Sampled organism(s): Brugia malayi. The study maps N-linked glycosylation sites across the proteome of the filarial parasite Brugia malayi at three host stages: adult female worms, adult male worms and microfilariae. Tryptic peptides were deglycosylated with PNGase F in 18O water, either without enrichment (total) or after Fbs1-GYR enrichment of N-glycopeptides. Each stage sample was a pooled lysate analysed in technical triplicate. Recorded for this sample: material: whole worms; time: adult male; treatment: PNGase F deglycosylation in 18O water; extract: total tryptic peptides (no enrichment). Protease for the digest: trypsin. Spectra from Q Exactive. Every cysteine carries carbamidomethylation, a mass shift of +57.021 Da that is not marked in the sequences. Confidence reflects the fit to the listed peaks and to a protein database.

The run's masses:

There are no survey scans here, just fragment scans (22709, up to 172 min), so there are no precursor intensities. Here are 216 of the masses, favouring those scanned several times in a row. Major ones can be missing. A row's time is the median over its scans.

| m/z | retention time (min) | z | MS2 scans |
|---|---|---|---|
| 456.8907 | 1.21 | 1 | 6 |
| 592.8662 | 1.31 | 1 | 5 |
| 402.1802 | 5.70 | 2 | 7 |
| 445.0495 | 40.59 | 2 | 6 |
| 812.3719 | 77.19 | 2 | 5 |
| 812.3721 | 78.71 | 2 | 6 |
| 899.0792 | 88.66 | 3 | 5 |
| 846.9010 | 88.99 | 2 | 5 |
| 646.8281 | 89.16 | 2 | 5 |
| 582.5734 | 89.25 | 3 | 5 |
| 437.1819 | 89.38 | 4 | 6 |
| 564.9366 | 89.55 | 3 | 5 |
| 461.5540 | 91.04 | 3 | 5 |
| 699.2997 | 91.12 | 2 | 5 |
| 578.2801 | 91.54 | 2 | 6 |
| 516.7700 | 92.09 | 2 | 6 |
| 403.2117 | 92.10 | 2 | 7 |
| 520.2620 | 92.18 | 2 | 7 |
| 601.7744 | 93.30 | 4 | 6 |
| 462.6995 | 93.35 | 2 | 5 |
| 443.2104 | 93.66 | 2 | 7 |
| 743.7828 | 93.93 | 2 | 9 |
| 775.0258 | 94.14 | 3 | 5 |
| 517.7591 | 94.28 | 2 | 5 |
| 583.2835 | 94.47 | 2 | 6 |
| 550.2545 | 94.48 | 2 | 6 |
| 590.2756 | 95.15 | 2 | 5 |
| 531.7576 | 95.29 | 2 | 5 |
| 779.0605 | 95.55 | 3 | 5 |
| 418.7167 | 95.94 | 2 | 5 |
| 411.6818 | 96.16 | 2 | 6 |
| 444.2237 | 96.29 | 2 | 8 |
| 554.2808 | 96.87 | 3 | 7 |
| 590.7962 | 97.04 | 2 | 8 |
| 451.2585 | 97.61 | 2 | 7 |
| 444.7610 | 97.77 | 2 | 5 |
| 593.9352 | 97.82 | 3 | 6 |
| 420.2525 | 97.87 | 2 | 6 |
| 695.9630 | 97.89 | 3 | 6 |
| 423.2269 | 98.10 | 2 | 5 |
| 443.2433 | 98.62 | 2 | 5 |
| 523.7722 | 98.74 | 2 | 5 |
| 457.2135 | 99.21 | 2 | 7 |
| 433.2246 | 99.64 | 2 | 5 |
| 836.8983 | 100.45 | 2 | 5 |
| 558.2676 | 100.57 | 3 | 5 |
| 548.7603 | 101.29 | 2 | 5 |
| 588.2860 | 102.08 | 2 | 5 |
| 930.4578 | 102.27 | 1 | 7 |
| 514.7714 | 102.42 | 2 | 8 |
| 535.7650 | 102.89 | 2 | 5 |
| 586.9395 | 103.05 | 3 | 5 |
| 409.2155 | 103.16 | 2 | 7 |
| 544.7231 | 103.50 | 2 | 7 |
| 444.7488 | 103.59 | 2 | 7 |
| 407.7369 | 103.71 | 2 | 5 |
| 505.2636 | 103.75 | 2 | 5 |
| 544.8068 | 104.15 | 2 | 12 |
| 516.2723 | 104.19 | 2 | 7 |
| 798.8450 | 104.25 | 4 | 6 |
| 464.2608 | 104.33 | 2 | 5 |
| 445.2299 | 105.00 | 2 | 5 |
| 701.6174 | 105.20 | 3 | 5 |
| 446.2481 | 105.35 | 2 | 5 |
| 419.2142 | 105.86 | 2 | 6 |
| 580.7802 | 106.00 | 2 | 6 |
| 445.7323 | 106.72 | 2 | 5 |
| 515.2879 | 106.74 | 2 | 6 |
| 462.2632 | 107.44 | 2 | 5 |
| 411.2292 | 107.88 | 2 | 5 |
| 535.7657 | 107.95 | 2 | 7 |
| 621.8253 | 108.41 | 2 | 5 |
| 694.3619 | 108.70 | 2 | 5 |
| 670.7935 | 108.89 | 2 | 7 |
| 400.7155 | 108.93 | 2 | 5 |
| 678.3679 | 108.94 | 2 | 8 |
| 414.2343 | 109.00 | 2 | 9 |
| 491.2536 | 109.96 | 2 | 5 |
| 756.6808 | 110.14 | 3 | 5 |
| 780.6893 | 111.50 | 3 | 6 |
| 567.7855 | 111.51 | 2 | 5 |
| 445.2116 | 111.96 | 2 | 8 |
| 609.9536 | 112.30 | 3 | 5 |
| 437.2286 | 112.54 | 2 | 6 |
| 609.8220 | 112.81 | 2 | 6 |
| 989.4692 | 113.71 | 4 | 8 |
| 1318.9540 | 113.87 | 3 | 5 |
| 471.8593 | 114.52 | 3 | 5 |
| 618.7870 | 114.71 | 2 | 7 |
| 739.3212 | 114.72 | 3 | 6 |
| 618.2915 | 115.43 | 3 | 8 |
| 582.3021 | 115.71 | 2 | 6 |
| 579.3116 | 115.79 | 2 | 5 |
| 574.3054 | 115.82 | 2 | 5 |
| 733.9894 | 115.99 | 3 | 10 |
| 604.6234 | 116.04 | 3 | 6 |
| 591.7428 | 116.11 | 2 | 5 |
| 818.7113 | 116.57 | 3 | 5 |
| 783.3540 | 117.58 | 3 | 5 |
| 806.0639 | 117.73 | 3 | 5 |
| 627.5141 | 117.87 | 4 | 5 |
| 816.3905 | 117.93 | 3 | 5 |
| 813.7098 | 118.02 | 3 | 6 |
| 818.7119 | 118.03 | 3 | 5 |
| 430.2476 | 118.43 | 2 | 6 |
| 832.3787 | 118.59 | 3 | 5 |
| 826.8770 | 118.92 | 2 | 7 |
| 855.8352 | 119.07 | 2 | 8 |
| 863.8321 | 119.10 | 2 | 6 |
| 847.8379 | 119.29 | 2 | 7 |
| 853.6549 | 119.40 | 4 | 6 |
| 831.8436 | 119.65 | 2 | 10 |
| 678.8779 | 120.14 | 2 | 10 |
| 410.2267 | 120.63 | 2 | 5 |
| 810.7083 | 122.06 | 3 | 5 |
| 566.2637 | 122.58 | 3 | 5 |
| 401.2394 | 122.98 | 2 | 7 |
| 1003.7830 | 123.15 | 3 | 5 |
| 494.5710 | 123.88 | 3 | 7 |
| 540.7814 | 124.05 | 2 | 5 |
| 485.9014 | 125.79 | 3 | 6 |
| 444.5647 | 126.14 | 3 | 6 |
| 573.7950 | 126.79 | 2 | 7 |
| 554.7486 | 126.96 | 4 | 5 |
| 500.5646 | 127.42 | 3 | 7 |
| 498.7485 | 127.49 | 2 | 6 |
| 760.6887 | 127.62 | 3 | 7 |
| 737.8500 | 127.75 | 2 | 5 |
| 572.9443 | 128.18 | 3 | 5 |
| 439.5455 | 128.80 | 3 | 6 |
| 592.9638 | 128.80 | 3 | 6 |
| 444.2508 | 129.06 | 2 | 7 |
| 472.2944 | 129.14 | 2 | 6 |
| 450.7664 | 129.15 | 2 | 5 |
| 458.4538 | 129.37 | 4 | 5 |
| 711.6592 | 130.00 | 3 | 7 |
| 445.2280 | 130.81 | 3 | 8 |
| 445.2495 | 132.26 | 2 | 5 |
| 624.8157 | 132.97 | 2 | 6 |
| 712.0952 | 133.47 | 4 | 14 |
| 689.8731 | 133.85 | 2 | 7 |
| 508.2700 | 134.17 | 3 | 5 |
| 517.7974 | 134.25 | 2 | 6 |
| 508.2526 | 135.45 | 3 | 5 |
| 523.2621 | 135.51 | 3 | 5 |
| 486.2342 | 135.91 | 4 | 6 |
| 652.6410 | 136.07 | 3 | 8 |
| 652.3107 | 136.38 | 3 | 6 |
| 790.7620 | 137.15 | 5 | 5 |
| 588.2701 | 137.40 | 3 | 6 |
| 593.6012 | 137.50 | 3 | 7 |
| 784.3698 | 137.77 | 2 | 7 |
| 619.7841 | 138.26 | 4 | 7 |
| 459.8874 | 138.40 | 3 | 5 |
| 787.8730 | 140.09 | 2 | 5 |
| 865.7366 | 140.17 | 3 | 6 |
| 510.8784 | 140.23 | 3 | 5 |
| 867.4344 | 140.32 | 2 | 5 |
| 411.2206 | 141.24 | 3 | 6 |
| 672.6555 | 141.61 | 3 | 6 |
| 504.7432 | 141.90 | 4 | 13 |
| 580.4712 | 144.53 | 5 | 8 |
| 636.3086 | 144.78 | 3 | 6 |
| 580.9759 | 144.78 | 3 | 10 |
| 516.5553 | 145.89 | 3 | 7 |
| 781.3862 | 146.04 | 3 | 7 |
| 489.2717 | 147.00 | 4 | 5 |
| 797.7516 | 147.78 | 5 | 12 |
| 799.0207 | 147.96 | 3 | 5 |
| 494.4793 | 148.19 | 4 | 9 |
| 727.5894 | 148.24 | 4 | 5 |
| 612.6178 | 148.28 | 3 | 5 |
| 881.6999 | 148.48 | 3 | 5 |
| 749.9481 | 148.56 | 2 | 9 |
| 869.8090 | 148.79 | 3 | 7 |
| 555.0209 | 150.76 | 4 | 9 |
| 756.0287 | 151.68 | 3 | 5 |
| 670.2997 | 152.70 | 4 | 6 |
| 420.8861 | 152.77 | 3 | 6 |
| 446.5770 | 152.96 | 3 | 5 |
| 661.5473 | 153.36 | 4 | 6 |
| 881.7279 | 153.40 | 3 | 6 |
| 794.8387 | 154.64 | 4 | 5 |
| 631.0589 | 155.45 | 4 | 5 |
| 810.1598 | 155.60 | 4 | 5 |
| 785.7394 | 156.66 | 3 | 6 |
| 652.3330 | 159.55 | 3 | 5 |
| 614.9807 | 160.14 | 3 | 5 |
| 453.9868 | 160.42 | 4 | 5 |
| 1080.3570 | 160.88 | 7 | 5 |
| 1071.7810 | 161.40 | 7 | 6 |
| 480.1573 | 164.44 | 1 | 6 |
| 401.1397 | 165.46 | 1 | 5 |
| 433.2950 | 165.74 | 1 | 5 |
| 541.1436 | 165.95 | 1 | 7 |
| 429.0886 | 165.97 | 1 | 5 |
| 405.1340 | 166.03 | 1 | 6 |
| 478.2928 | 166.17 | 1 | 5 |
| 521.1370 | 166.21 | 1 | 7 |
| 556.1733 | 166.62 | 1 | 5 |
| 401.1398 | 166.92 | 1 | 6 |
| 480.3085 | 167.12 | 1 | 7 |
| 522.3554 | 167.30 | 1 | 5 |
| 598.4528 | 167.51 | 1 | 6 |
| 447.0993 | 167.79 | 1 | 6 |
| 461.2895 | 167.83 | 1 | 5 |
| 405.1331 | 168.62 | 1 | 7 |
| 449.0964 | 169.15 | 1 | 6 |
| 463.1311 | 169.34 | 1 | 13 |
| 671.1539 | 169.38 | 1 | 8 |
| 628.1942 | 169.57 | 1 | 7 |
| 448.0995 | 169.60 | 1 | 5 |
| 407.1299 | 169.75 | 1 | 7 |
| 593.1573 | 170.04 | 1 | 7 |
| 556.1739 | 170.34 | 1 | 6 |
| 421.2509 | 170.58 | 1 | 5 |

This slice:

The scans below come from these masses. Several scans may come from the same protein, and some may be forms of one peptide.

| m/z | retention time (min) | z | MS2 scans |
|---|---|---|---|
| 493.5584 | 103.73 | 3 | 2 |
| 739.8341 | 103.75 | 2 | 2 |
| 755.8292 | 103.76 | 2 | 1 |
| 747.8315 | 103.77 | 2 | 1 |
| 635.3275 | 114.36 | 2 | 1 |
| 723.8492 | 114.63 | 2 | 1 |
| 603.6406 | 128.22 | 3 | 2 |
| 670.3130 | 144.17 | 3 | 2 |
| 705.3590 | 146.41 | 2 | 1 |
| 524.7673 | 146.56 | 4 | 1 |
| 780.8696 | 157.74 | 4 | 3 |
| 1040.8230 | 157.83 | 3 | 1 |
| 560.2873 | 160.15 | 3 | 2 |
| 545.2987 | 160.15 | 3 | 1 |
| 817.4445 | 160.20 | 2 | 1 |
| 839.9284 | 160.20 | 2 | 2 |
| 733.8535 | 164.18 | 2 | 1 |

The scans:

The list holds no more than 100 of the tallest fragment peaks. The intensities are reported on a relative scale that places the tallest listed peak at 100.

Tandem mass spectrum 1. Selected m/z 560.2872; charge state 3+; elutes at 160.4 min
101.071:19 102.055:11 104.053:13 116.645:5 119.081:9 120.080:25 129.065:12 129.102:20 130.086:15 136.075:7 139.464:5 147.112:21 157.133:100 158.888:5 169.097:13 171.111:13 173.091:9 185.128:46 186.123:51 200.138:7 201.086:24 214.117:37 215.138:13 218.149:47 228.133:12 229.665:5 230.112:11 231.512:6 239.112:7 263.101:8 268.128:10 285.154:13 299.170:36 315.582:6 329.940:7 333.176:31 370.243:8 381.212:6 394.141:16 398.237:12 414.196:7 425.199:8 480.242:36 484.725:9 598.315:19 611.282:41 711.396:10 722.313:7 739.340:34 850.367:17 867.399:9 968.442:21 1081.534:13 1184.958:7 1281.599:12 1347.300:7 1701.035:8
Matched peaks:
mz,ion
147.112,y1 +K
218.149,y2 +A
333.176,y3 +D
480.242,y4 +F
611.282,y5 +M
739.340,y6 +Q
867.399,y7 +Q
968.442,y8 +T
484.725,y8^2
1081.534,y9 +L
1281.599,y11 +AE
185.128,b2 +AL
299.170,b3 +N
398.237,b4 +V
598.315,b6 +AE
711.396,b7 +L
129.102,y1-18
130.086,y1-17
200.138,y2-18
722.313,y6-17
850.367,y7-17
425.199,y7-18^2
381.212,b4-17
157.133,a2
370.243,a4
171.111,int. VA
173.091,int. AE-28
186.123,int. NV-28
201.086,int. AE
214.117,int. NV
215.138,int. LT
228.133,int. LN
230.112,int. TQ
263.101,int. FD
285.154,int. NVA
394.141,int. MFD
414.196,int. NVAE
101.071,imm(Q)
102.055,imm(E)
104.053,imm(M)
120.080,imm(F)
Shortlist:
#1 ALNVAELTQQMFDAK	0.99
Source protein: Tubulin beta chain (bma-ben-1, A0A1U7F2B2)

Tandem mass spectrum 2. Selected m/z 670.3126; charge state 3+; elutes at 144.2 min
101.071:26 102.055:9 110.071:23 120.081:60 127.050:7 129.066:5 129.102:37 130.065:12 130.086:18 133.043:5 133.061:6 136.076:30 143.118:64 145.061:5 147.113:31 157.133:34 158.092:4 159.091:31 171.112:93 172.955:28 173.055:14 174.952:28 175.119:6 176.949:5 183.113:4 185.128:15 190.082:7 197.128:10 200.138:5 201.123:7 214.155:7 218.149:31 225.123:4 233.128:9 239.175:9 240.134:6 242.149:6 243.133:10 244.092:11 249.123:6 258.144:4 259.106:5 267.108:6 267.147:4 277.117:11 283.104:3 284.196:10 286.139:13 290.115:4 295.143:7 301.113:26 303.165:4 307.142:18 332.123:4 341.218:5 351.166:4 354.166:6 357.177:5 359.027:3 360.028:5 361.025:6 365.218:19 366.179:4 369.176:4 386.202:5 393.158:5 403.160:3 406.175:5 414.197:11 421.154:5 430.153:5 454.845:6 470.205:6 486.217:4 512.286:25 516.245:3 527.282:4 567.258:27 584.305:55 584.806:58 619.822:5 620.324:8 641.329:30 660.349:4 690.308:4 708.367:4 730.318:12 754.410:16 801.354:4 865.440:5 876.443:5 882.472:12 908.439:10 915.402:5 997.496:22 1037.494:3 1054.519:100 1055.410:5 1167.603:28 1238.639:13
Matched peaks:
mz,ion
147.113,y1 +K
307.142,y2 +C
470.205,y3 +Y
567.258,y4 +P
730.318,y5 +Y
801.354,y6 +A
915.402,y7 +N
145.061,b2 +GS
258.144,b3 +L
708.367,b7
908.439,b9 +EA
129.102,y1-18
130.086,y1-17
290.115,y2-17
127.050,b2-18
240.134,b3-18
102.055,imm(E)
110.071,imm(H)
133.043,imm(C(cam))
136.076,imm(Y)
159.091,imm(W)
Shortlist:
#1 GSLAIHEEAWNAYPYCK	0.99
Source protein: Bm6815, isoform c (Bm6815, A0A1P6C981)

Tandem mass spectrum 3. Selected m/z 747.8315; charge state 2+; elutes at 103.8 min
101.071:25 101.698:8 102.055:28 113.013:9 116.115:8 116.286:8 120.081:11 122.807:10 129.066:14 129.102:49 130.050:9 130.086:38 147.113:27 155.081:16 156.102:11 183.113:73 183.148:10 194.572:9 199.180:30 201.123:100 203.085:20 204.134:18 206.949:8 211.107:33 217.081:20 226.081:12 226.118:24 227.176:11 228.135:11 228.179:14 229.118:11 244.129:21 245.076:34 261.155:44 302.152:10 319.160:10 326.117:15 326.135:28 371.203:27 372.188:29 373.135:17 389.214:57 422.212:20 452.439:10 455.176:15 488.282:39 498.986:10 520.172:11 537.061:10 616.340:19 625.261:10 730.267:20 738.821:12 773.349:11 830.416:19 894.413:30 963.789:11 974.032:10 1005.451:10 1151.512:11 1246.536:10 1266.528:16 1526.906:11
Matched peaks:
mz,ion
147.113,y1 +K
261.155,y2 +N
389.214,y3 +Q
488.282,y4 +V
616.340,y5 +Q
894.413,y7 +M[Oxidation]M
1151.512,y9 +EQ
229.118,b2 +EV
129.102,y1-18
130.086,y1-17
244.129,y2-17
371.203,y3-18
372.188,y3-17
830.416,y7-64
1005.451,y8-17
625.261,y10-17^2
211.107,b2-18
326.135,b3-18
455.176,b4-18
730.267,b6-18
102.055,a1
201.123,a2
738.821,prec-18^2
217.081,int. DE-28
228.135,int. QV
245.076,int. DE
373.135,int. DEQ
520.172,int. DEQM[Oxidation]
101.071,imm(Q)
Shortlist:
#1 EVDEQM[Oxidation]MQVQNK	0.90
#2 EVDEQMM[Oxidation]QVQNK	0.10
The fragments leave the site open.
Source protein: Tubulin beta chain (bma-ben-1, A0A1U7F2B2)

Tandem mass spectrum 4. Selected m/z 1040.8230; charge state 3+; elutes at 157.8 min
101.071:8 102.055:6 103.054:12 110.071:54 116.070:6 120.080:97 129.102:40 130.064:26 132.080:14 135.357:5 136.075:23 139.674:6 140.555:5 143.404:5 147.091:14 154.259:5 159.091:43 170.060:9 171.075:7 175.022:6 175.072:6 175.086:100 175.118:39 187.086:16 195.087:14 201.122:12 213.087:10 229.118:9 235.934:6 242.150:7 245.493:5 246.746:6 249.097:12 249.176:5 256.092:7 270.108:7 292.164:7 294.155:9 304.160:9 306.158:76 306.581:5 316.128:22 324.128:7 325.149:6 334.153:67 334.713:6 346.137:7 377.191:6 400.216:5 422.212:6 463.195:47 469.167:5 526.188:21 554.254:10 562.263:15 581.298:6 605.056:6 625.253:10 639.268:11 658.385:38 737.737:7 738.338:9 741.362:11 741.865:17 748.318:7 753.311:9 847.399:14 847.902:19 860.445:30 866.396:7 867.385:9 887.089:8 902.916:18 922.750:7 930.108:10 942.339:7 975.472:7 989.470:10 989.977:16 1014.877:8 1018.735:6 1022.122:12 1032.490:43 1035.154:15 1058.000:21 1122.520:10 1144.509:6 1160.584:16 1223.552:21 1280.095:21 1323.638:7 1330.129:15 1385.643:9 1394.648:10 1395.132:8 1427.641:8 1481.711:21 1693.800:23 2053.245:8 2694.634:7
Matched peaks:
mz,ion
175.118,y1 +R
304.160,y2 +E
658.385,y5 +LQI
860.445,y7 +SD
975.472,y8 +D
1032.490,y9 +G
1160.584,y10 +K
1323.638,y11 +Y
1481.711,y13 +GT
741.362,y13^2
1693.800,y15 +PD
847.399,y15^2
989.470,y18^2 +GVQ
1058.000,y19^2 +H
1122.520,y20^2 +E
1223.552,y22^2 +SD
1280.095,y23^2 +I
334.153,b2 +FW
463.195,b3 +E
562.263,b4 +V
1427.641,b12
400.216,y3-17
422.212,y7-17^2
902.916,y16-17^2
1385.643,y25-17^2
306.158,a2
195.087,int. HG
201.122,int. IS
213.087,int. PD
229.118,int. EV
242.150,int. LQ
270.108,int. PDG
292.164,int. YK
294.155,int. HGV
316.128,int. WE
324.128,int. EHG
469.167,int. SDEH
101.071,imm(Q)
102.055,imm(E)
110.071,imm(H)
120.080,imm(F)
136.075,imm(Y)
159.091,imm(W)
741.865,y13^2 iso1
847.902,y15^2 iso1
989.977,y18^2 iso1
Shortlist:
#1 FWEVISDEHGVQPDGTYKGDSDLQIER	0.99
Source protein: Tubulin beta chain (bma-ben-1, A0A1U7F2B2)

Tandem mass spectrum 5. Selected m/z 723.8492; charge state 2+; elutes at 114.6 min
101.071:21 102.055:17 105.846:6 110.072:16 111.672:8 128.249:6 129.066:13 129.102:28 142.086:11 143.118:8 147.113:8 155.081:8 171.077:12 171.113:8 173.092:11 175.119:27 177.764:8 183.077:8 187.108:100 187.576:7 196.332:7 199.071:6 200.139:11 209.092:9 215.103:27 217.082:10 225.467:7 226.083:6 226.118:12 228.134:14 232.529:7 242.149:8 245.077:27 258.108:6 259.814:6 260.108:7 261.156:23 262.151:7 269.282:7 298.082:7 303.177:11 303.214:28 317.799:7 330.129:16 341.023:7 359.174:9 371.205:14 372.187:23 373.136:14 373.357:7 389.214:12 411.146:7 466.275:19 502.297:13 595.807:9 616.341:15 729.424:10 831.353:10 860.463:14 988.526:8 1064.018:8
Matched peaks:
mz,ion
147.113,y1 +K
261.156,y2 +N
389.214,y3 +Q
502.297,y4 +I
616.341,y5 +N
729.424,y6 +L
860.463,y7 +M
988.526,y8 +Q
215.103,b2 +DV
330.129,b3 +D
831.353,b7
129.102,y1-18
371.205,y3-18
372.187,y3-17
187.108,a2
359.174,int. MLN
373.136,int. DEQ
101.071,imm(Q)
102.055,imm(E)
Shortlist:
#1 DVDEQMLNIQNK	0.99
Source protein: a variant or close relative of Tubulin beta chain (bma-ben-1, A0A1U7F2B2)

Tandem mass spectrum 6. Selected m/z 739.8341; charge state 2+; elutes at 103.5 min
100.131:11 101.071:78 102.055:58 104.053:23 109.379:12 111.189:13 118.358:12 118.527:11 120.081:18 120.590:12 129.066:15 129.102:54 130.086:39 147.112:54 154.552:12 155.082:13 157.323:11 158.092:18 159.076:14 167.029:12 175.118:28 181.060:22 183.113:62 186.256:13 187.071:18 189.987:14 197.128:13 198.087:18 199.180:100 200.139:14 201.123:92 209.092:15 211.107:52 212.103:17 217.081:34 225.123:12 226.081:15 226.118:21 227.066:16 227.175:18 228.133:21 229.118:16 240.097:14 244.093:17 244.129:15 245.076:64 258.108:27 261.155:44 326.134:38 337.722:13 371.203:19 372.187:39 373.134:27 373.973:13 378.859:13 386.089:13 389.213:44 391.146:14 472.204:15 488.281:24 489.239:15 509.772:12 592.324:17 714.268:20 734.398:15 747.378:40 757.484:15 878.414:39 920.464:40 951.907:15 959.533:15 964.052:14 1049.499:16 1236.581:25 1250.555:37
Compared with scan 3, the neutral mass is about 15.99 Da lighter. Shared peaks include scan 3's b2, y1, y2, y3 and y4. Moved by the same mass: scan 3's y7 to 878.414.
Matched peaks:
mz,ion
147.112,y1 +K
261.155,y2 +N
389.213,y3 +Q
488.281,y4 +V
747.378,y6 +MQ
878.414,y7 +M
1250.555,y10 +DEQ
229.118,b2 +EV
129.102,y1-18
130.086,y1-17
244.129,y2-17
371.203,y3-18
372.187,y3-17
211.107,b2-18
326.134,b3-18
714.268,b6-18
102.055,a1
201.123,a2
373.134,int. DEQ
391.146,int. QMM
472.204,int. VDEQ
101.071,imm(Q)
104.053,imm(M)
Shortlist:
#1 EVDEQMMQVQNK	0.99
Source protein: Tubulin beta chain (bma-ben-1, A0A1U7F2B2)

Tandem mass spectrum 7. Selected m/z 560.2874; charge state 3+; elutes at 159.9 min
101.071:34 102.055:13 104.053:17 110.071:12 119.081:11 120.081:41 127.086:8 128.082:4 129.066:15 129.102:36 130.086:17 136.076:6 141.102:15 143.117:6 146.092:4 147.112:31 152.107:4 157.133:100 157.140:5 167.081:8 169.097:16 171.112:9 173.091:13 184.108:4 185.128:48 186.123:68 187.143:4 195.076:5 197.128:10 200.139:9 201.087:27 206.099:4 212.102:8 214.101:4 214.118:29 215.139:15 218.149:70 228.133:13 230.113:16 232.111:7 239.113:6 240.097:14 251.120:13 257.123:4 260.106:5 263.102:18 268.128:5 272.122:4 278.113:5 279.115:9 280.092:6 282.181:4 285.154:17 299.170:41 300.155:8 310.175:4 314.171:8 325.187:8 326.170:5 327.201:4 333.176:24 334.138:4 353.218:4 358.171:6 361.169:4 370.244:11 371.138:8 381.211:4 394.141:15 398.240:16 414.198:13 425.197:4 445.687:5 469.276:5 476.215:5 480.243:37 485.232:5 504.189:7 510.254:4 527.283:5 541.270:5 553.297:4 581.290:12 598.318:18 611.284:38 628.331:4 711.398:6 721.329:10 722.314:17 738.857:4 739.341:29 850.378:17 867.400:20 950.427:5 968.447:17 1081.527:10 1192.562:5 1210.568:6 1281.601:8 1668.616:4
The same precursor as scan 1. The peaks in common include scan 1's y3, y4, y5, y6, y7, y8, y9 and y11.
Matched peaks:
mz,ion
147.112,y1 +K
218.149,y2 +A
333.176,y3 +D
480.243,y4 +F
611.284,y5 +M
739.341,y6 +Q
867.400,y7 +Q
968.447,y8 +T
1081.527,y9 +L
541.270,y9^2
1210.568,y10 +E
1281.601,y11 +A
185.128,b2 +AL
299.170,b3 +N
398.240,b4 +V
469.276,b5 +A
598.318,b6 +E
711.398,b7 +L
129.102,y1-18
130.086,y1-17
200.139,y2-18
232.111,y4-17^2
721.329,y6-18
722.314,y6-17
361.169,y6-18^2
850.378,y7-17
425.197,y7-18^2
476.215,y8-17^2
1192.562,y10-18
738.857,y13-18^2
381.211,b4-17
581.290,b6-17
157.133,a2
370.244,a4
143.117,int. VA-28
171.112,int. VA
173.091,int. AE-28
186.123,int. NV-28
187.143,int. LT-28
197.128,int. LT-18
201.087,int. AE
212.102,int. TQ-18
214.118,int. NV
215.139,int. LT
228.133,int. LN
230.113,int. TQ
251.120,int. MF-28
257.123,int. QQ
260.106,int. QM
263.102,int. FD
279.115,int. MF
285.154,int. NVA
300.155,int. VAE
314.171,int. AEL
327.201,int. LNV
334.138,int. FDA
358.171,int. TQQ
394.141,int. MFD
414.198,int. NVAE
101.071,imm(Q)
102.055,imm(E)
104.053,imm(M)
120.081,imm(F)
Shortlist:
#1 ALNVAELTQQMFDAK	0.99
Source protein: Tubulin beta chain (bma-ben-1, A0A1U7F2B2)

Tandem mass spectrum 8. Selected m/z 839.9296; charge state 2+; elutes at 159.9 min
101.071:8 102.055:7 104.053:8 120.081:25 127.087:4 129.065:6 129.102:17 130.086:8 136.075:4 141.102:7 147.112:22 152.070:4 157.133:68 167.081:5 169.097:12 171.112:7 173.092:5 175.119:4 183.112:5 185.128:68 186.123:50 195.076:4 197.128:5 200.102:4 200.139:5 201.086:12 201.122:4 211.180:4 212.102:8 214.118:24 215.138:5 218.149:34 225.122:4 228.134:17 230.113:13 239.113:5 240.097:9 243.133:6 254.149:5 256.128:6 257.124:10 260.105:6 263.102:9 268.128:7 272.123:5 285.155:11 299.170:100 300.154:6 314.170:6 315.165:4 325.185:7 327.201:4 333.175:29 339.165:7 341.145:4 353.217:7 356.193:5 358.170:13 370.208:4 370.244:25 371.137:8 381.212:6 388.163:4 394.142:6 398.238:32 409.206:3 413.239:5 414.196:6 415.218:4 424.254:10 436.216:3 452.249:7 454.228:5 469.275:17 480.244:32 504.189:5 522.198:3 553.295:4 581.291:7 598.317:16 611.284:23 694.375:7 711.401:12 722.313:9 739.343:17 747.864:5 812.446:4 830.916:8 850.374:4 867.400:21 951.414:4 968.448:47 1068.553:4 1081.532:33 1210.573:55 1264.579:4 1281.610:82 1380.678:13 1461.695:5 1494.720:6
The same neutral mass as scan 7, at another charge and at about the same time. Recurring here: that scan's y4, y5, y6, y7, y8, y9, y10 and y11.
Matched peaks:
mz,ion
147.112,y1 +K
218.149,y2 +A
333.175,y3 +D
480.244,y4 +F
611.284,y5 +M
739.343,y6 +Q
867.400,y7 +Q
968.448,y8 +T
1081.532,y9 +L
1210.573,y10 +E
1281.610,y11 +A
1380.678,y12 +V
1494.720,y13 +N
747.864,y13^2
185.128,b2 +AL
299.170,b3 +N
398.238,b4 +V
469.275,b5 +A
598.317,b6 +E
711.401,b7 +L
812.446,b8 +T
1461.695,b13
129.102,y1-18
130.086,y1-17
200.139,y2-18
201.122,y2-17
315.165,y3-18
722.313,y6-17
850.374,y7-17
951.414,y8-17
1264.579,y11-17
381.212,b4-17
452.249,b5-17
581.291,b6-17
694.375,b7-17
157.133,a2
370.244,a4
830.916,prec-18^2
171.112,int. VA
173.092,int. AE-28
186.123,int. NV-28
197.128,int. LT-18
201.086,int. AE
212.102,int. TQ-18
214.118,int. NV
215.138,int. LT
225.122,int. EL-18
228.134,int. LN
230.113,int. TQ
243.133,int. EL
257.124,int. QQ
260.105,int. QM
263.102,int. FD
285.155,int. NVA
300.154,int. VAE
314.170,int. AEL
327.201,int. LNV
358.170,int. TQQ
388.163,int. QQM
394.142,int. MFD
413.239,int. VAEL
414.196,int. NVAE
415.218,int. AELT
522.198,int. QMFD
101.071,imm(Q)
102.055,imm(E)
104.053,imm(M)
120.081,imm(F)
Shortlist:
#1 ALNVAELTQQMFDAK	0.99
Source protein: Tubulin beta chain (bma-ben-1, A0A1U7F2B2)

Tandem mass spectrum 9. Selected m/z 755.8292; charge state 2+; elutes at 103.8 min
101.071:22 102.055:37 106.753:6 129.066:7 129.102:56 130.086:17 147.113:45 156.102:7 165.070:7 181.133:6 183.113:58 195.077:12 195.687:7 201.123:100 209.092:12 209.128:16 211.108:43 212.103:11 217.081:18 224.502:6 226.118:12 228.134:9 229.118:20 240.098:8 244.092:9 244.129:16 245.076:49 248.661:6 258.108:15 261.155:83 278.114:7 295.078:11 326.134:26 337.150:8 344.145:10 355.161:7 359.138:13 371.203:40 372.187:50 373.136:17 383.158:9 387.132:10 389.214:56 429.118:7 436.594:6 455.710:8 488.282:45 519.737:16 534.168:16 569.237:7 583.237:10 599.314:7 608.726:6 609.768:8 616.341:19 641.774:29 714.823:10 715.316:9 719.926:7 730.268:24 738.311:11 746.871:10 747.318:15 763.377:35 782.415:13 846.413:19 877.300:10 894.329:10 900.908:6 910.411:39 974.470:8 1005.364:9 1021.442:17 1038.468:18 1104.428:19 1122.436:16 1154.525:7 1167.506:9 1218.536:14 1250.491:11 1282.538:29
Compared with scan 3, the neutral mass is about 16.00 Da heavier. The peaks in common include that scan's b2, y1, y2, y3, y4 and y5. Shifted by that mass: scan 3's y7 to 910.411, y9 to 1167.506.
Matched peaks:
mz,ion
147.113,y1 +K
261.155,y2 +N
389.214,y3 +Q
488.282,y4 +V
616.341,y5 +Q
763.377,y6 +M[Oxidation]
910.411,y7 +M[Oxidation]
455.710,y7^2
1038.468,y8 +Q
519.737,y8^2
1167.506,y9 +E
1282.538,y10 +D
641.774,y10^2
229.118,b2 +EV
344.145,b3 +D
1122.436,b9
1250.491,b10 +Q
129.102,y1-18
130.086,y1-17
244.129,y2-17
371.203,y3-18
372.187,y3-17
599.314,y5-17
846.413,y7-64
974.470,y8-64
1021.442,y8-17
1218.536,y10-64
211.108,b2-18
326.134,b3-18
583.237,b5-18
730.268,b6-18
877.300,b7-18
1005.364,b8-18
1104.428,b9-18
102.055,a1
201.123,a2
747.318,prec-17^2
217.081,int. DE-28
228.134,int. QV
240.098,int. EQ-18
245.076,int. DE
258.108,int. EQ
295.078,int. M[Oxidation]M[Oxidation]
373.136,int. DEQ
101.071,imm(Q)
Shortlist:
#1 EVDEQM[Oxidation]M[Oxidation]QVQNK	0.99
Source protein: Tubulin beta chain (bma-ben-1, A0A1U7F2B2)

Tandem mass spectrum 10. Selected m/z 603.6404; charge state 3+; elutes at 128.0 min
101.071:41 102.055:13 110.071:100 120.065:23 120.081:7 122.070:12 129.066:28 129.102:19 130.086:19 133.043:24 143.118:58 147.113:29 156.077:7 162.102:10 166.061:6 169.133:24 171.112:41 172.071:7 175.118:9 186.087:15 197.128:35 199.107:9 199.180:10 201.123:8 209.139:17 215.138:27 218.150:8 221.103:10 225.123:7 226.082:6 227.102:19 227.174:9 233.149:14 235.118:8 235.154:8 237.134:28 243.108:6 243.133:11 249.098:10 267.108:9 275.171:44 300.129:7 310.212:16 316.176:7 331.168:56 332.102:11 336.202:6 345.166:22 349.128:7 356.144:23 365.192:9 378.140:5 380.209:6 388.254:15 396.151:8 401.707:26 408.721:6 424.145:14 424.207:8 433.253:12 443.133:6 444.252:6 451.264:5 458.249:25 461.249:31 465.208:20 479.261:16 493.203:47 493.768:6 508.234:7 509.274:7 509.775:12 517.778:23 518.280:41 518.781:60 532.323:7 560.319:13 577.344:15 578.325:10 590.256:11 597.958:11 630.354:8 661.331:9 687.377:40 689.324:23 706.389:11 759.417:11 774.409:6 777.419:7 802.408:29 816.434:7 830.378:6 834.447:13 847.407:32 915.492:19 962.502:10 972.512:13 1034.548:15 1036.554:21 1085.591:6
Matched peaks:
mz,ion
147.113,y1 +K
218.150,y2 +A
275.171,y3 +G
388.254,y4 +I
630.354,y6 +NQ
687.377,y7 +G
847.407,y8 +C
424.207,y8^2
243.133,b2 +EI
479.261,b4 +VH
578.325,b5 +V
706.389,b6 +Q
777.419,b7 +A
834.447,b8 +G
962.502,b9 +Q
129.102,y1-18
130.086,y1-17
201.123,y2-17
830.378,y8-17
508.234,y10-17^2
225.123,b2-18
461.249,b4-18
560.319,b5-18
759.417,b7-18
380.209,b7-18^2
816.434,b8-18
408.721,b8-18^2
102.055,a1
215.138,a2
451.264,a4
597.958,prec-17^3
300.129,int. GNQ
332.102,int. CGN
336.202,int. VHV
365.192,int. HVQ
101.071,imm(Q)
110.071,imm(H)
133.043,imm(C(cam))
Shortlist:
#1 EIVHVQAGQCGNQIGAK	0.99
Source protein: Tubulin beta chain (bma-ben-1, A0A1U7F2B2)

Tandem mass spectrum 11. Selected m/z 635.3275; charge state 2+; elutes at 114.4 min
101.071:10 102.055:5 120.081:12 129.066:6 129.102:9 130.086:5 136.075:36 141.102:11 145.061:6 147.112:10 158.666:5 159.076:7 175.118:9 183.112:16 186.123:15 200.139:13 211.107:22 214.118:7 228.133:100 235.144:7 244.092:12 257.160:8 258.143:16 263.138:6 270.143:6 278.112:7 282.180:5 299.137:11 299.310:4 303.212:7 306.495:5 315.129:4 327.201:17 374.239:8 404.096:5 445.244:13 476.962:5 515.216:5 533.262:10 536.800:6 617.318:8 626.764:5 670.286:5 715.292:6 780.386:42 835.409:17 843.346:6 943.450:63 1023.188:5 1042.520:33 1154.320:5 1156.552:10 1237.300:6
Matched peaks:
mz,ion
147.112,y1 +K
374.239,y3 +VQ
617.318,y5 +NE
780.386,y6 +Y
943.450,y7 +Y
1042.520,y8 +V
1156.552,y9 +N
228.133,b2 +IN
327.201,b3 +V
129.102,y1-18
130.086,y1-17
257.160,y2-18
258.143,y2-17
211.107,b2-17
200.139,a2
186.123,int. NV-28
214.118,int. NV
235.144,int. VY-28
244.092,int. NE
263.138,int. VY
278.112,int. YN
101.071,imm(Q)
102.055,imm(E)
136.075,imm(Y)
Shortlist:
#1 INVYYNEVQK	0.99
Source protein: a variant or close relative of Tubulin beta chain (bma-ben-1, A0A1U7F2B2)

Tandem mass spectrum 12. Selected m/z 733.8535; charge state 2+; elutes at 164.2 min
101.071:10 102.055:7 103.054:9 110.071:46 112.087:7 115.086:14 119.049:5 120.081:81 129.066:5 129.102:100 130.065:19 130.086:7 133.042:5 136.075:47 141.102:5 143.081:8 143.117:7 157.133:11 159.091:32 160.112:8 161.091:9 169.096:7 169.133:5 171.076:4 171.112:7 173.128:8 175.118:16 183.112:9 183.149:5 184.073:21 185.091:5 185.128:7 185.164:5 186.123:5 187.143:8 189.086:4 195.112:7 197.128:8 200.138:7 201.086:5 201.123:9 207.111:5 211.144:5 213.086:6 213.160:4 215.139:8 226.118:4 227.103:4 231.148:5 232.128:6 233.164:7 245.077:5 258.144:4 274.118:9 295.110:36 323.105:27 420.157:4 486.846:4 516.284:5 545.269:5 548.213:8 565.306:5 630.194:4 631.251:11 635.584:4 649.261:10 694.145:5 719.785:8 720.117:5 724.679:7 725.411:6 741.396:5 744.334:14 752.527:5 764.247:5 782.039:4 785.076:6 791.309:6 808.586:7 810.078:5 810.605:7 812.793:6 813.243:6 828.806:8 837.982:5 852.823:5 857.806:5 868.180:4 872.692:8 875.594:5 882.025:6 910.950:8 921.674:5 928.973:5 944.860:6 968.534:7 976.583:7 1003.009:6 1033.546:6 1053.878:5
Matched peaks: none
Shortlist: unidentified

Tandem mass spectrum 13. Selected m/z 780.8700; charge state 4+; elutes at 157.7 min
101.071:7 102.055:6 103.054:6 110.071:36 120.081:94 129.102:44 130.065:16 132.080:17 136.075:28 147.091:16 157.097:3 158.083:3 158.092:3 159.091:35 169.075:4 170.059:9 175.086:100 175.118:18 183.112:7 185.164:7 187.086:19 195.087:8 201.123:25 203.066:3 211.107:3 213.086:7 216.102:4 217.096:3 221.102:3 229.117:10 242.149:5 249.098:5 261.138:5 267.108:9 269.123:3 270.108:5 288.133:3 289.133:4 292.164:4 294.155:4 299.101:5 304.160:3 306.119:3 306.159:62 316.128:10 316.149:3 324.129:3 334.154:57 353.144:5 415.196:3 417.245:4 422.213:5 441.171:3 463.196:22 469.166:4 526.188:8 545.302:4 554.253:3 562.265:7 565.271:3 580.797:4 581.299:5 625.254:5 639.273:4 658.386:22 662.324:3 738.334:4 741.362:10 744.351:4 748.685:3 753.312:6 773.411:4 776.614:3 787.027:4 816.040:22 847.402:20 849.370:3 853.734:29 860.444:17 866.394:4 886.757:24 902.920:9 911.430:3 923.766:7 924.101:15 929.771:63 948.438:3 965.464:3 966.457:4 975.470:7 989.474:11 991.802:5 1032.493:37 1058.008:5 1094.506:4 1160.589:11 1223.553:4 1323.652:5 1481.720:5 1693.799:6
Same neutral mass as scan 4, in a different charge state and at about the same time. The peaks in common include that scan's y11, y13, y13^2, y15, y15^2, y18^2, y19^2 and y22^2.
Matched peaks:
mz,ion
175.118,y1 +R
304.160,y2 +E
417.245,y3 +I
545.302,y4 +Q
658.386,y5 +L
773.411,y6 +D
860.444,y7 +S
975.470,y8 +D
1032.493,y9 +G
1160.589,y10 +K
580.797,y10^2
1323.652,y11 +Y
662.324,y11^2
1481.720,y13 +GT
741.362,y13^2
1693.799,y15 +PD
847.402,y15^2
565.271,y15^3
911.430,y16^2 +Q
989.474,y18^2 +GV
1058.008,y19^2 +H
748.685,y20^3 +E
787.027,y21^3 +D
1223.553,y22^2 +S
816.040,y22^3
853.734,y23^3 +I
886.757,y24^3 +V
929.771,y25^3 +E
991.802,y26^3 +W
334.154,b2 +FW
463.196,b3 +E
562.265,b4 +V
158.092,y1-17
422.213,y7-17^2
902.920,y16-17^2
306.159,a2
776.614,prec-17^4
129.102,int. GV-28
157.097,int. GV
183.112,int. IS-18
195.087,int. HG
201.123,int. IS
203.066,int. SD
211.107,int. EV-18
213.086,int. PD
229.117,int. EV
242.149,int. LQ
249.098,int. EH-18
267.108,int. EH
270.108,int. PDG
288.133,int. WE-28
292.164,int. YK
294.155,int. HGV
306.119,int. EHG-18
316.128,int. WE
316.149,int. ISD
324.129,int. EHG
415.196,int. WEV
469.166,int. SDEH
101.071,imm(Q)
102.055,imm(E)
110.071,imm(H)
120.081,imm(F)
136.075,imm(Y)
159.091,imm(W)
581.299,y10^2 iso1
Shortlist:
#1 FWEVISDEHGVQPDGTYKGDSDLQIER	0.99
Source protein: Tubulin beta chain (bma-ben-1, A0A1U7F2B2)

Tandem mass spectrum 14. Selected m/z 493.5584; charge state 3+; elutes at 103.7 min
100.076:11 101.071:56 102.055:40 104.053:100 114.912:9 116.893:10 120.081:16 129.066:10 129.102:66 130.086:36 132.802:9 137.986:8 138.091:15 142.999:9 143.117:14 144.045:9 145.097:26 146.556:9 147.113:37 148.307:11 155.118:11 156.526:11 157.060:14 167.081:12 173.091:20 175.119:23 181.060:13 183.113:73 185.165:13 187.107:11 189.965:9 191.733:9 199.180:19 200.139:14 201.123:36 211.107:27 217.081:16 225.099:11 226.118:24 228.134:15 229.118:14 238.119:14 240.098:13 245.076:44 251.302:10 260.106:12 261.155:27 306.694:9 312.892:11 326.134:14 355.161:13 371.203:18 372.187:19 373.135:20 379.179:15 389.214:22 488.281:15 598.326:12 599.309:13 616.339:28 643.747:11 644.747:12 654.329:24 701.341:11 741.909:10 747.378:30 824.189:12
Same neutral mass as scan 6, at another charge and at about the same time. Shared peaks include scan 6's b2, y1, y2, y3, y4 and y6.
Matched peaks:
mz,ion
147.113,y1 +K
261.155,y2 +N
389.214,y3 +Q
488.281,y4 +V
616.339,y5 +Q
747.378,y6 +M
379.179,y9^3 +EQM
229.118,b2 +EV
129.102,y1-18
130.086,y1-17
371.203,y3-18
372.187,y3-17
599.309,y5-17
211.107,b2-18
326.134,b3-18
102.055,a1
201.123,a2
373.135,int. DEQ
101.071,imm(Q)
104.053,imm(M)
Shortlist:
#1 EVDEQMMQVQNK	0.99
Source protein: Tubulin beta chain (bma-ben-1, A0A1U7F2B2)

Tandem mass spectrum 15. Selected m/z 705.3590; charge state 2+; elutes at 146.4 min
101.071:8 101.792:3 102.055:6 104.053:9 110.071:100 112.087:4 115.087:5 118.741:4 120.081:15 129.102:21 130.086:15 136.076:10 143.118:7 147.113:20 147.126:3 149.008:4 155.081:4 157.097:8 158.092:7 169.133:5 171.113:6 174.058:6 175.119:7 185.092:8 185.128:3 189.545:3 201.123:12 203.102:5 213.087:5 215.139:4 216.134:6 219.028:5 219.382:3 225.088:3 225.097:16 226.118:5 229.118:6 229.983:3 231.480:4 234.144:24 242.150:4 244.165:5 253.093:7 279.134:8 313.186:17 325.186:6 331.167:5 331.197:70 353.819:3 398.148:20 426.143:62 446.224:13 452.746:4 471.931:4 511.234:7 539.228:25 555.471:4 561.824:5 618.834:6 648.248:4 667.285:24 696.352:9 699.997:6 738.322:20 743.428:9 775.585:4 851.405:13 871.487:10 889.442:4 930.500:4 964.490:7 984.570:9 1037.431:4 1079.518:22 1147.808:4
Matched peaks:
mz,ion
147.113,y1 +K
234.144,y2 +S
331.197,y3 +P
446.224,y4 +D
743.428,y7 +ALI
871.487,y8 +Q
984.570,y9 +L
618.834,y11^2 +DH
174.058,b1 +[Acetyl]-M
426.143,b3 +DH
539.228,b4 +L
667.285,b5 +Q
738.322,b6 +A
851.405,b7 +L
964.490,b8 +I
1079.518,b9 +D
129.102,y1-18
130.086,y1-17
216.134,y2-18
313.186,y3-18
398.148,a3
511.234,a4
696.352,prec-18^2
157.097,int. PS-28
185.092,int. PS
185.128,int. AL
201.123,int. ID-28
213.087,int. DP
225.097,int. DH-28
229.118,int. ID
242.150,int. LQ
253.093,int. DH
101.071,imm(Q)
104.053,imm(M)
110.071,imm(H)
Shortlist:
#1 [Acetyl]-MDHLQALIDPSK	0.99
Source protein: BMA-EMO-1, isoform a (Bma-emo-1, A0A1I9GC78)

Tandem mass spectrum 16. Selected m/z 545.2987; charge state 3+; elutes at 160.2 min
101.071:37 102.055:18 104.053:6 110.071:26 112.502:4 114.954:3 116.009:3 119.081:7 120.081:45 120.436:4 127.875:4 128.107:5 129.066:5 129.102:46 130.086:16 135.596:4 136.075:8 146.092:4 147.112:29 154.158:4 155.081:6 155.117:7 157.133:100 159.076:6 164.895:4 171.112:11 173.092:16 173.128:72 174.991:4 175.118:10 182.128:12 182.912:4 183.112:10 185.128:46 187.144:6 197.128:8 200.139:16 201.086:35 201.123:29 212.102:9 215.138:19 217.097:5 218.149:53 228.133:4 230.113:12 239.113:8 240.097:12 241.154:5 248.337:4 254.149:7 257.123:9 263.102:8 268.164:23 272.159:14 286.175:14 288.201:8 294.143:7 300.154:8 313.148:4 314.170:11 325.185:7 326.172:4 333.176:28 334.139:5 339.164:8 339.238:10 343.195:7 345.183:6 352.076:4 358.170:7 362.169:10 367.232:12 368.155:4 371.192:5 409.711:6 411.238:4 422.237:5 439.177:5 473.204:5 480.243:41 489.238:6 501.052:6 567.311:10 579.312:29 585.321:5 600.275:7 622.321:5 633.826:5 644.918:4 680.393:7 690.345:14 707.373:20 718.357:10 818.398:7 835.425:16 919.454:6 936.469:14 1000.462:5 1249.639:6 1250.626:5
Matched peaks:
mz,ion
147.112,y1 +K
218.149,y2 +A
333.176,y3 +D
480.243,y4 +F
579.312,y5 +V
707.373,y6 +Q
835.425,y7 +Q
936.469,y8 +T
1249.639,y11 +AEL
185.128,b2 +AL
286.175,b3 +T
585.321,b6 +VAE
129.102,y1-18
130.086,y1-17
200.139,y2-18
201.123,y2-17
690.345,y6-17
345.183,y6-18^2
818.398,y7-17
919.454,y8-17
268.164,b3-18
367.232,b4-18
567.311,b6-18
680.393,b7-18
157.133,a2
171.112,int. VA
173.092,int. AE-28
187.144,int. LT-28
197.128,int. LT-18
201.086,int. AE
212.102,int. TQ-18
215.138,int. LT
228.133,int. QV
230.113,int. TQ
254.149,int. TVA-18
257.123,int. QQ
263.102,int. FD
272.159,int. TVA
300.154,int. VAE
314.170,int. AEL
325.185,int. LTQ-18
334.139,int. FDA
343.195,int. LTQ
358.170,int. TQQ
362.169,int. VFD
101.071,imm(Q)
102.055,imm(E)
120.081,imm(F)
Shortlist:
#1 ALTVAELTQQVFDAK	0.99
Source protein: a variant or close relative of Tubulin beta chain (bma-ben-1, A0A1U7F2B2)

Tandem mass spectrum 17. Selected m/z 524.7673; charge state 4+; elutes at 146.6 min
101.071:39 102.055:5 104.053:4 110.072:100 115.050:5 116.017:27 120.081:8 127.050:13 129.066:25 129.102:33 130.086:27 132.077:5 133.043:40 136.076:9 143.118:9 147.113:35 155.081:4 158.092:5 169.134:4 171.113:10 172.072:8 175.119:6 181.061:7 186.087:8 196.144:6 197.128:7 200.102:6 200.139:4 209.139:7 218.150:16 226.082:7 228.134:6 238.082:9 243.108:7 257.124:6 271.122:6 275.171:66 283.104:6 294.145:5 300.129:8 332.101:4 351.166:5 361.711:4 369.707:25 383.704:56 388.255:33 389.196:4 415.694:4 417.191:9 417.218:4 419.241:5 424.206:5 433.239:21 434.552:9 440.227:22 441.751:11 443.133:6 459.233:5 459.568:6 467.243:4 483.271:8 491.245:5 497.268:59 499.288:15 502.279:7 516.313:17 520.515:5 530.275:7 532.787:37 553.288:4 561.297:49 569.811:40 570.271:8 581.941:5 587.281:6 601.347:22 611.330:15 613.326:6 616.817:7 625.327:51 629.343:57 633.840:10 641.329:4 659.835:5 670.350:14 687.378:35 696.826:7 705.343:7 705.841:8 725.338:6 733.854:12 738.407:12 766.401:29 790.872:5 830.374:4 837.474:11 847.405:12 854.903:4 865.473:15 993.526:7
Against scan 10, this peptide measures about 287.14 Da heavier. The peaks in common include that scan's y1, y2, y3, y4, y7, y8 and y8^2. Moved by the same mass: that scan's b2 to 530.275 (b4 here), b4 to 766.401 (b6 here), b5 to 865.473 (b7 here), b6 to 993.526 (b8 here).
Matched peaks:
mz,ion
147.113,y1 +K
218.150,y2 +A
275.171,y3 +G
388.255,y4 +I
516.313,y5 +Q
687.378,y7 +GN
847.405,y8 +C
424.206,y8^2
417.191,b3 +MRE
530.275,b4 +I
629.343,b5 +V
766.401,b6 +H
383.704,b6^2
865.473,b7 +V
433.239,b7^2
993.526,b8 +Q
497.268,b8^2
532.787,b9^2 +A
561.297,b10^2 +G
625.327,b11^2 +Q
417.218,b11^3
705.343,b12^2 +C
733.854,b13^2 +G
790.872,b14^2 +N
854.903,b15^2 +Q
570.271,b15^3
129.102,y1-18
130.086,y1-17
200.139,y2-18
499.288,y5-17
613.326,y6-17
670.350,y7-17
830.374,y8-17
415.694,y8-17^2
271.122,b2-17
611.330,b5-18
616.817,b11-17^2
696.826,b12-17^2
725.338,b13-17^2
389.196,a3
502.279,a4
601.347,a5
738.407,a6
837.474,a7
520.515,prec-17^4
129.066,int. AG
143.118,int. IG-28
158.092,int. GQ-28
171.113,int. IG
172.072,int. GN
186.087,int. GQ
200.102,int. QA
228.134,int. VQ
243.108,int. NQ
257.124,int. QAG
300.129,int. GNQ
332.101,int. CGN
101.071,imm(Q)
102.055,imm(E)
104.053,imm(M)
110.072,imm(H)
133.043,imm(C(cam))
705.841,b12^2 iso1
Shortlist:
#1 MREIVHVQAGQCGNQIGAK	0.99
Source protein: Tubulin beta chain (bma-ben-1, A0A1U7F2B2)

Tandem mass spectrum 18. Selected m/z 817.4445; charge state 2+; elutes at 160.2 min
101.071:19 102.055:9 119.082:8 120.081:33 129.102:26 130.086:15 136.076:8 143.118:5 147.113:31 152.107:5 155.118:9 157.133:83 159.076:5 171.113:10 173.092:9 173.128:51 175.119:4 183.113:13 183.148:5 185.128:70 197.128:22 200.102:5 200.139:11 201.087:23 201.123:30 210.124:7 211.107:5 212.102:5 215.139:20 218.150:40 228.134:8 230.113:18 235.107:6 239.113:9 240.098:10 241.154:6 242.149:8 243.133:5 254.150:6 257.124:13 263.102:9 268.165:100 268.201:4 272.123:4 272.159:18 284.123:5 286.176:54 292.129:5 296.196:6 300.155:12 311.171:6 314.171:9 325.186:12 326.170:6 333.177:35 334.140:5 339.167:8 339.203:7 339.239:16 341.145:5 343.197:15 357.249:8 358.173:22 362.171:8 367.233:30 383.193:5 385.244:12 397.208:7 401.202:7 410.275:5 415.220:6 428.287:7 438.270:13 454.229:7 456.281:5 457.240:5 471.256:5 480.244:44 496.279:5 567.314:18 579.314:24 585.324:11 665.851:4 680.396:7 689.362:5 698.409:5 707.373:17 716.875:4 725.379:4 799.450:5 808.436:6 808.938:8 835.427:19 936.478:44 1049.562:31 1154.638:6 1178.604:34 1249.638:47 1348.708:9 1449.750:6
Same neutral mass as scan 16, at another charge and at about the same time. The peaks in common include that scan's y2, y3, y4, y5, y6, y7, y8 and y11.
Matched peaks:
mz,ion
147.113,y1 +K
218.150,y2 +A
333.177,y3 +D
480.244,y4 +F
579.314,y5 +V
707.373,y6 +Q
835.427,y7 +Q
936.478,y8 +T
1049.562,y9 +L
1178.604,y10 +E
1249.638,y11 +A
1348.708,y12 +V
1449.750,y13 +T
725.379,y13^2
185.128,b2 +AL
286.176,b3 +T
385.244,b4 +V
456.281,b5 +A
585.324,b6 +E
698.409,b7 +L
799.450,b8 +T
1154.638,b11 +QQV
129.102,y1-18
130.086,y1-17
200.139,y2-18
201.123,y2-17
689.362,y6-18
665.851,y12-18^2
716.875,y13-17^2
268.165,b3-18
367.233,b4-18
438.270,b5-18
567.314,b6-18
680.396,b7-18
157.133,a2
357.249,a4
428.287,a5
808.436,prec-18^2
143.118,int. VA-28
171.113,int. VA
173.092,int. AE-28
197.128,int. LT-18
201.087,int. AE
212.102,int. TQ-18
215.139,int. LT
228.134,int. QV
230.113,int. TQ
235.107,int. FD-28
243.133,int. EL
254.150,int. TVA-18
257.124,int. QQ
263.102,int. FD
272.159,int. TVA
300.155,int. VAE
314.171,int. AEL
325.186,int. LTQ-18
334.140,int. FDA
343.197,int. LTQ
358.173,int. TQQ
362.171,int. VFD
401.202,int. TVAE
415.220,int. AELT
457.240,int. TQQV
471.256,int. LTQQ
101.071,imm(Q)
102.055,imm(E)
120.081,imm(F)
808.938,prec-18^2 iso1
Shortlist:
#1 ALTVAELTQQVFDAK	0.99
Source protein: a variant or close relative of Tubulin beta chain (bma-ben-1, A0A1U7F2B2)

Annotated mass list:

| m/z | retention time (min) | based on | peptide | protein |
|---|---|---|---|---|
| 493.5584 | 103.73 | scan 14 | EVDEQMMQVQNK | bma-ben-1 |
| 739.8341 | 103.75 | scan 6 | EVDEQMMQVQNK | bma-ben-1 |
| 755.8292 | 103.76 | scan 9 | EVDEQM[Oxidation]M[Oxidation]QVQNK | bma-ben-1 |
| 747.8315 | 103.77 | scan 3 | EVDEQM[Oxidation]MQVQNK (site uncertain) | bma-ben-1 |
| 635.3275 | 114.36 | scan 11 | INVYYNEVQK | a variant or close relative of bma-ben-1 |
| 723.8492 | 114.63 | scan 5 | DVDEQMLNIQNK | a variant or close relative of bma-ben-1 |
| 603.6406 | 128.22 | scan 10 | EIVHVQAGQCGNQIGAK | bma-ben-1 |
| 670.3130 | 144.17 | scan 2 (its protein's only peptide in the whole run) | GSLAIHEEAWNAYPYCK | Bm6815, isoform c (A0A1P6C981) (rests on one peptide) |
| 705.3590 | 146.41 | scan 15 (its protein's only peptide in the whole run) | [Acetyl]-MDHLQALIDPSK | Bma-emo-1 (rests on one peptide) |
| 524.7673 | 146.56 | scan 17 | MREIVHVQAGQCGNQIGAK | bma-ben-1 |
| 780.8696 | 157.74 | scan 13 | FWEVISDEHGVQPDGTYKGDSDLQIER | bma-ben-1 |
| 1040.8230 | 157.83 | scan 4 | FWEVISDEHGVQPDGTYKGDSDLQIER | bma-ben-1 |
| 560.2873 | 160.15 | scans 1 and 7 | ALNVAELTQQMFDAK | bma-ben-1 |
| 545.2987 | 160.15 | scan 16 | ALTVAELTQQVFDAK | a variant or close relative of bma-ben-1 |
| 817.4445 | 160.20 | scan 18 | ALTVAELTQQVFDAK | a variant or close relative of bma-ben-1 |
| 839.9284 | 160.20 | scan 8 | ALNVAELTQQMFDAK | bma-ben-1 |
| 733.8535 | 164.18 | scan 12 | unassigned | - |

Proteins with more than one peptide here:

- Scans 1, 3, 4, 5, 6, 7, 8, 9, 10, 11, 13, 14, 16, 17 and 18: 8 peptides of Tubulin beta chain (bma-ben-1, A0A1U7F2B2) or of its close relatives.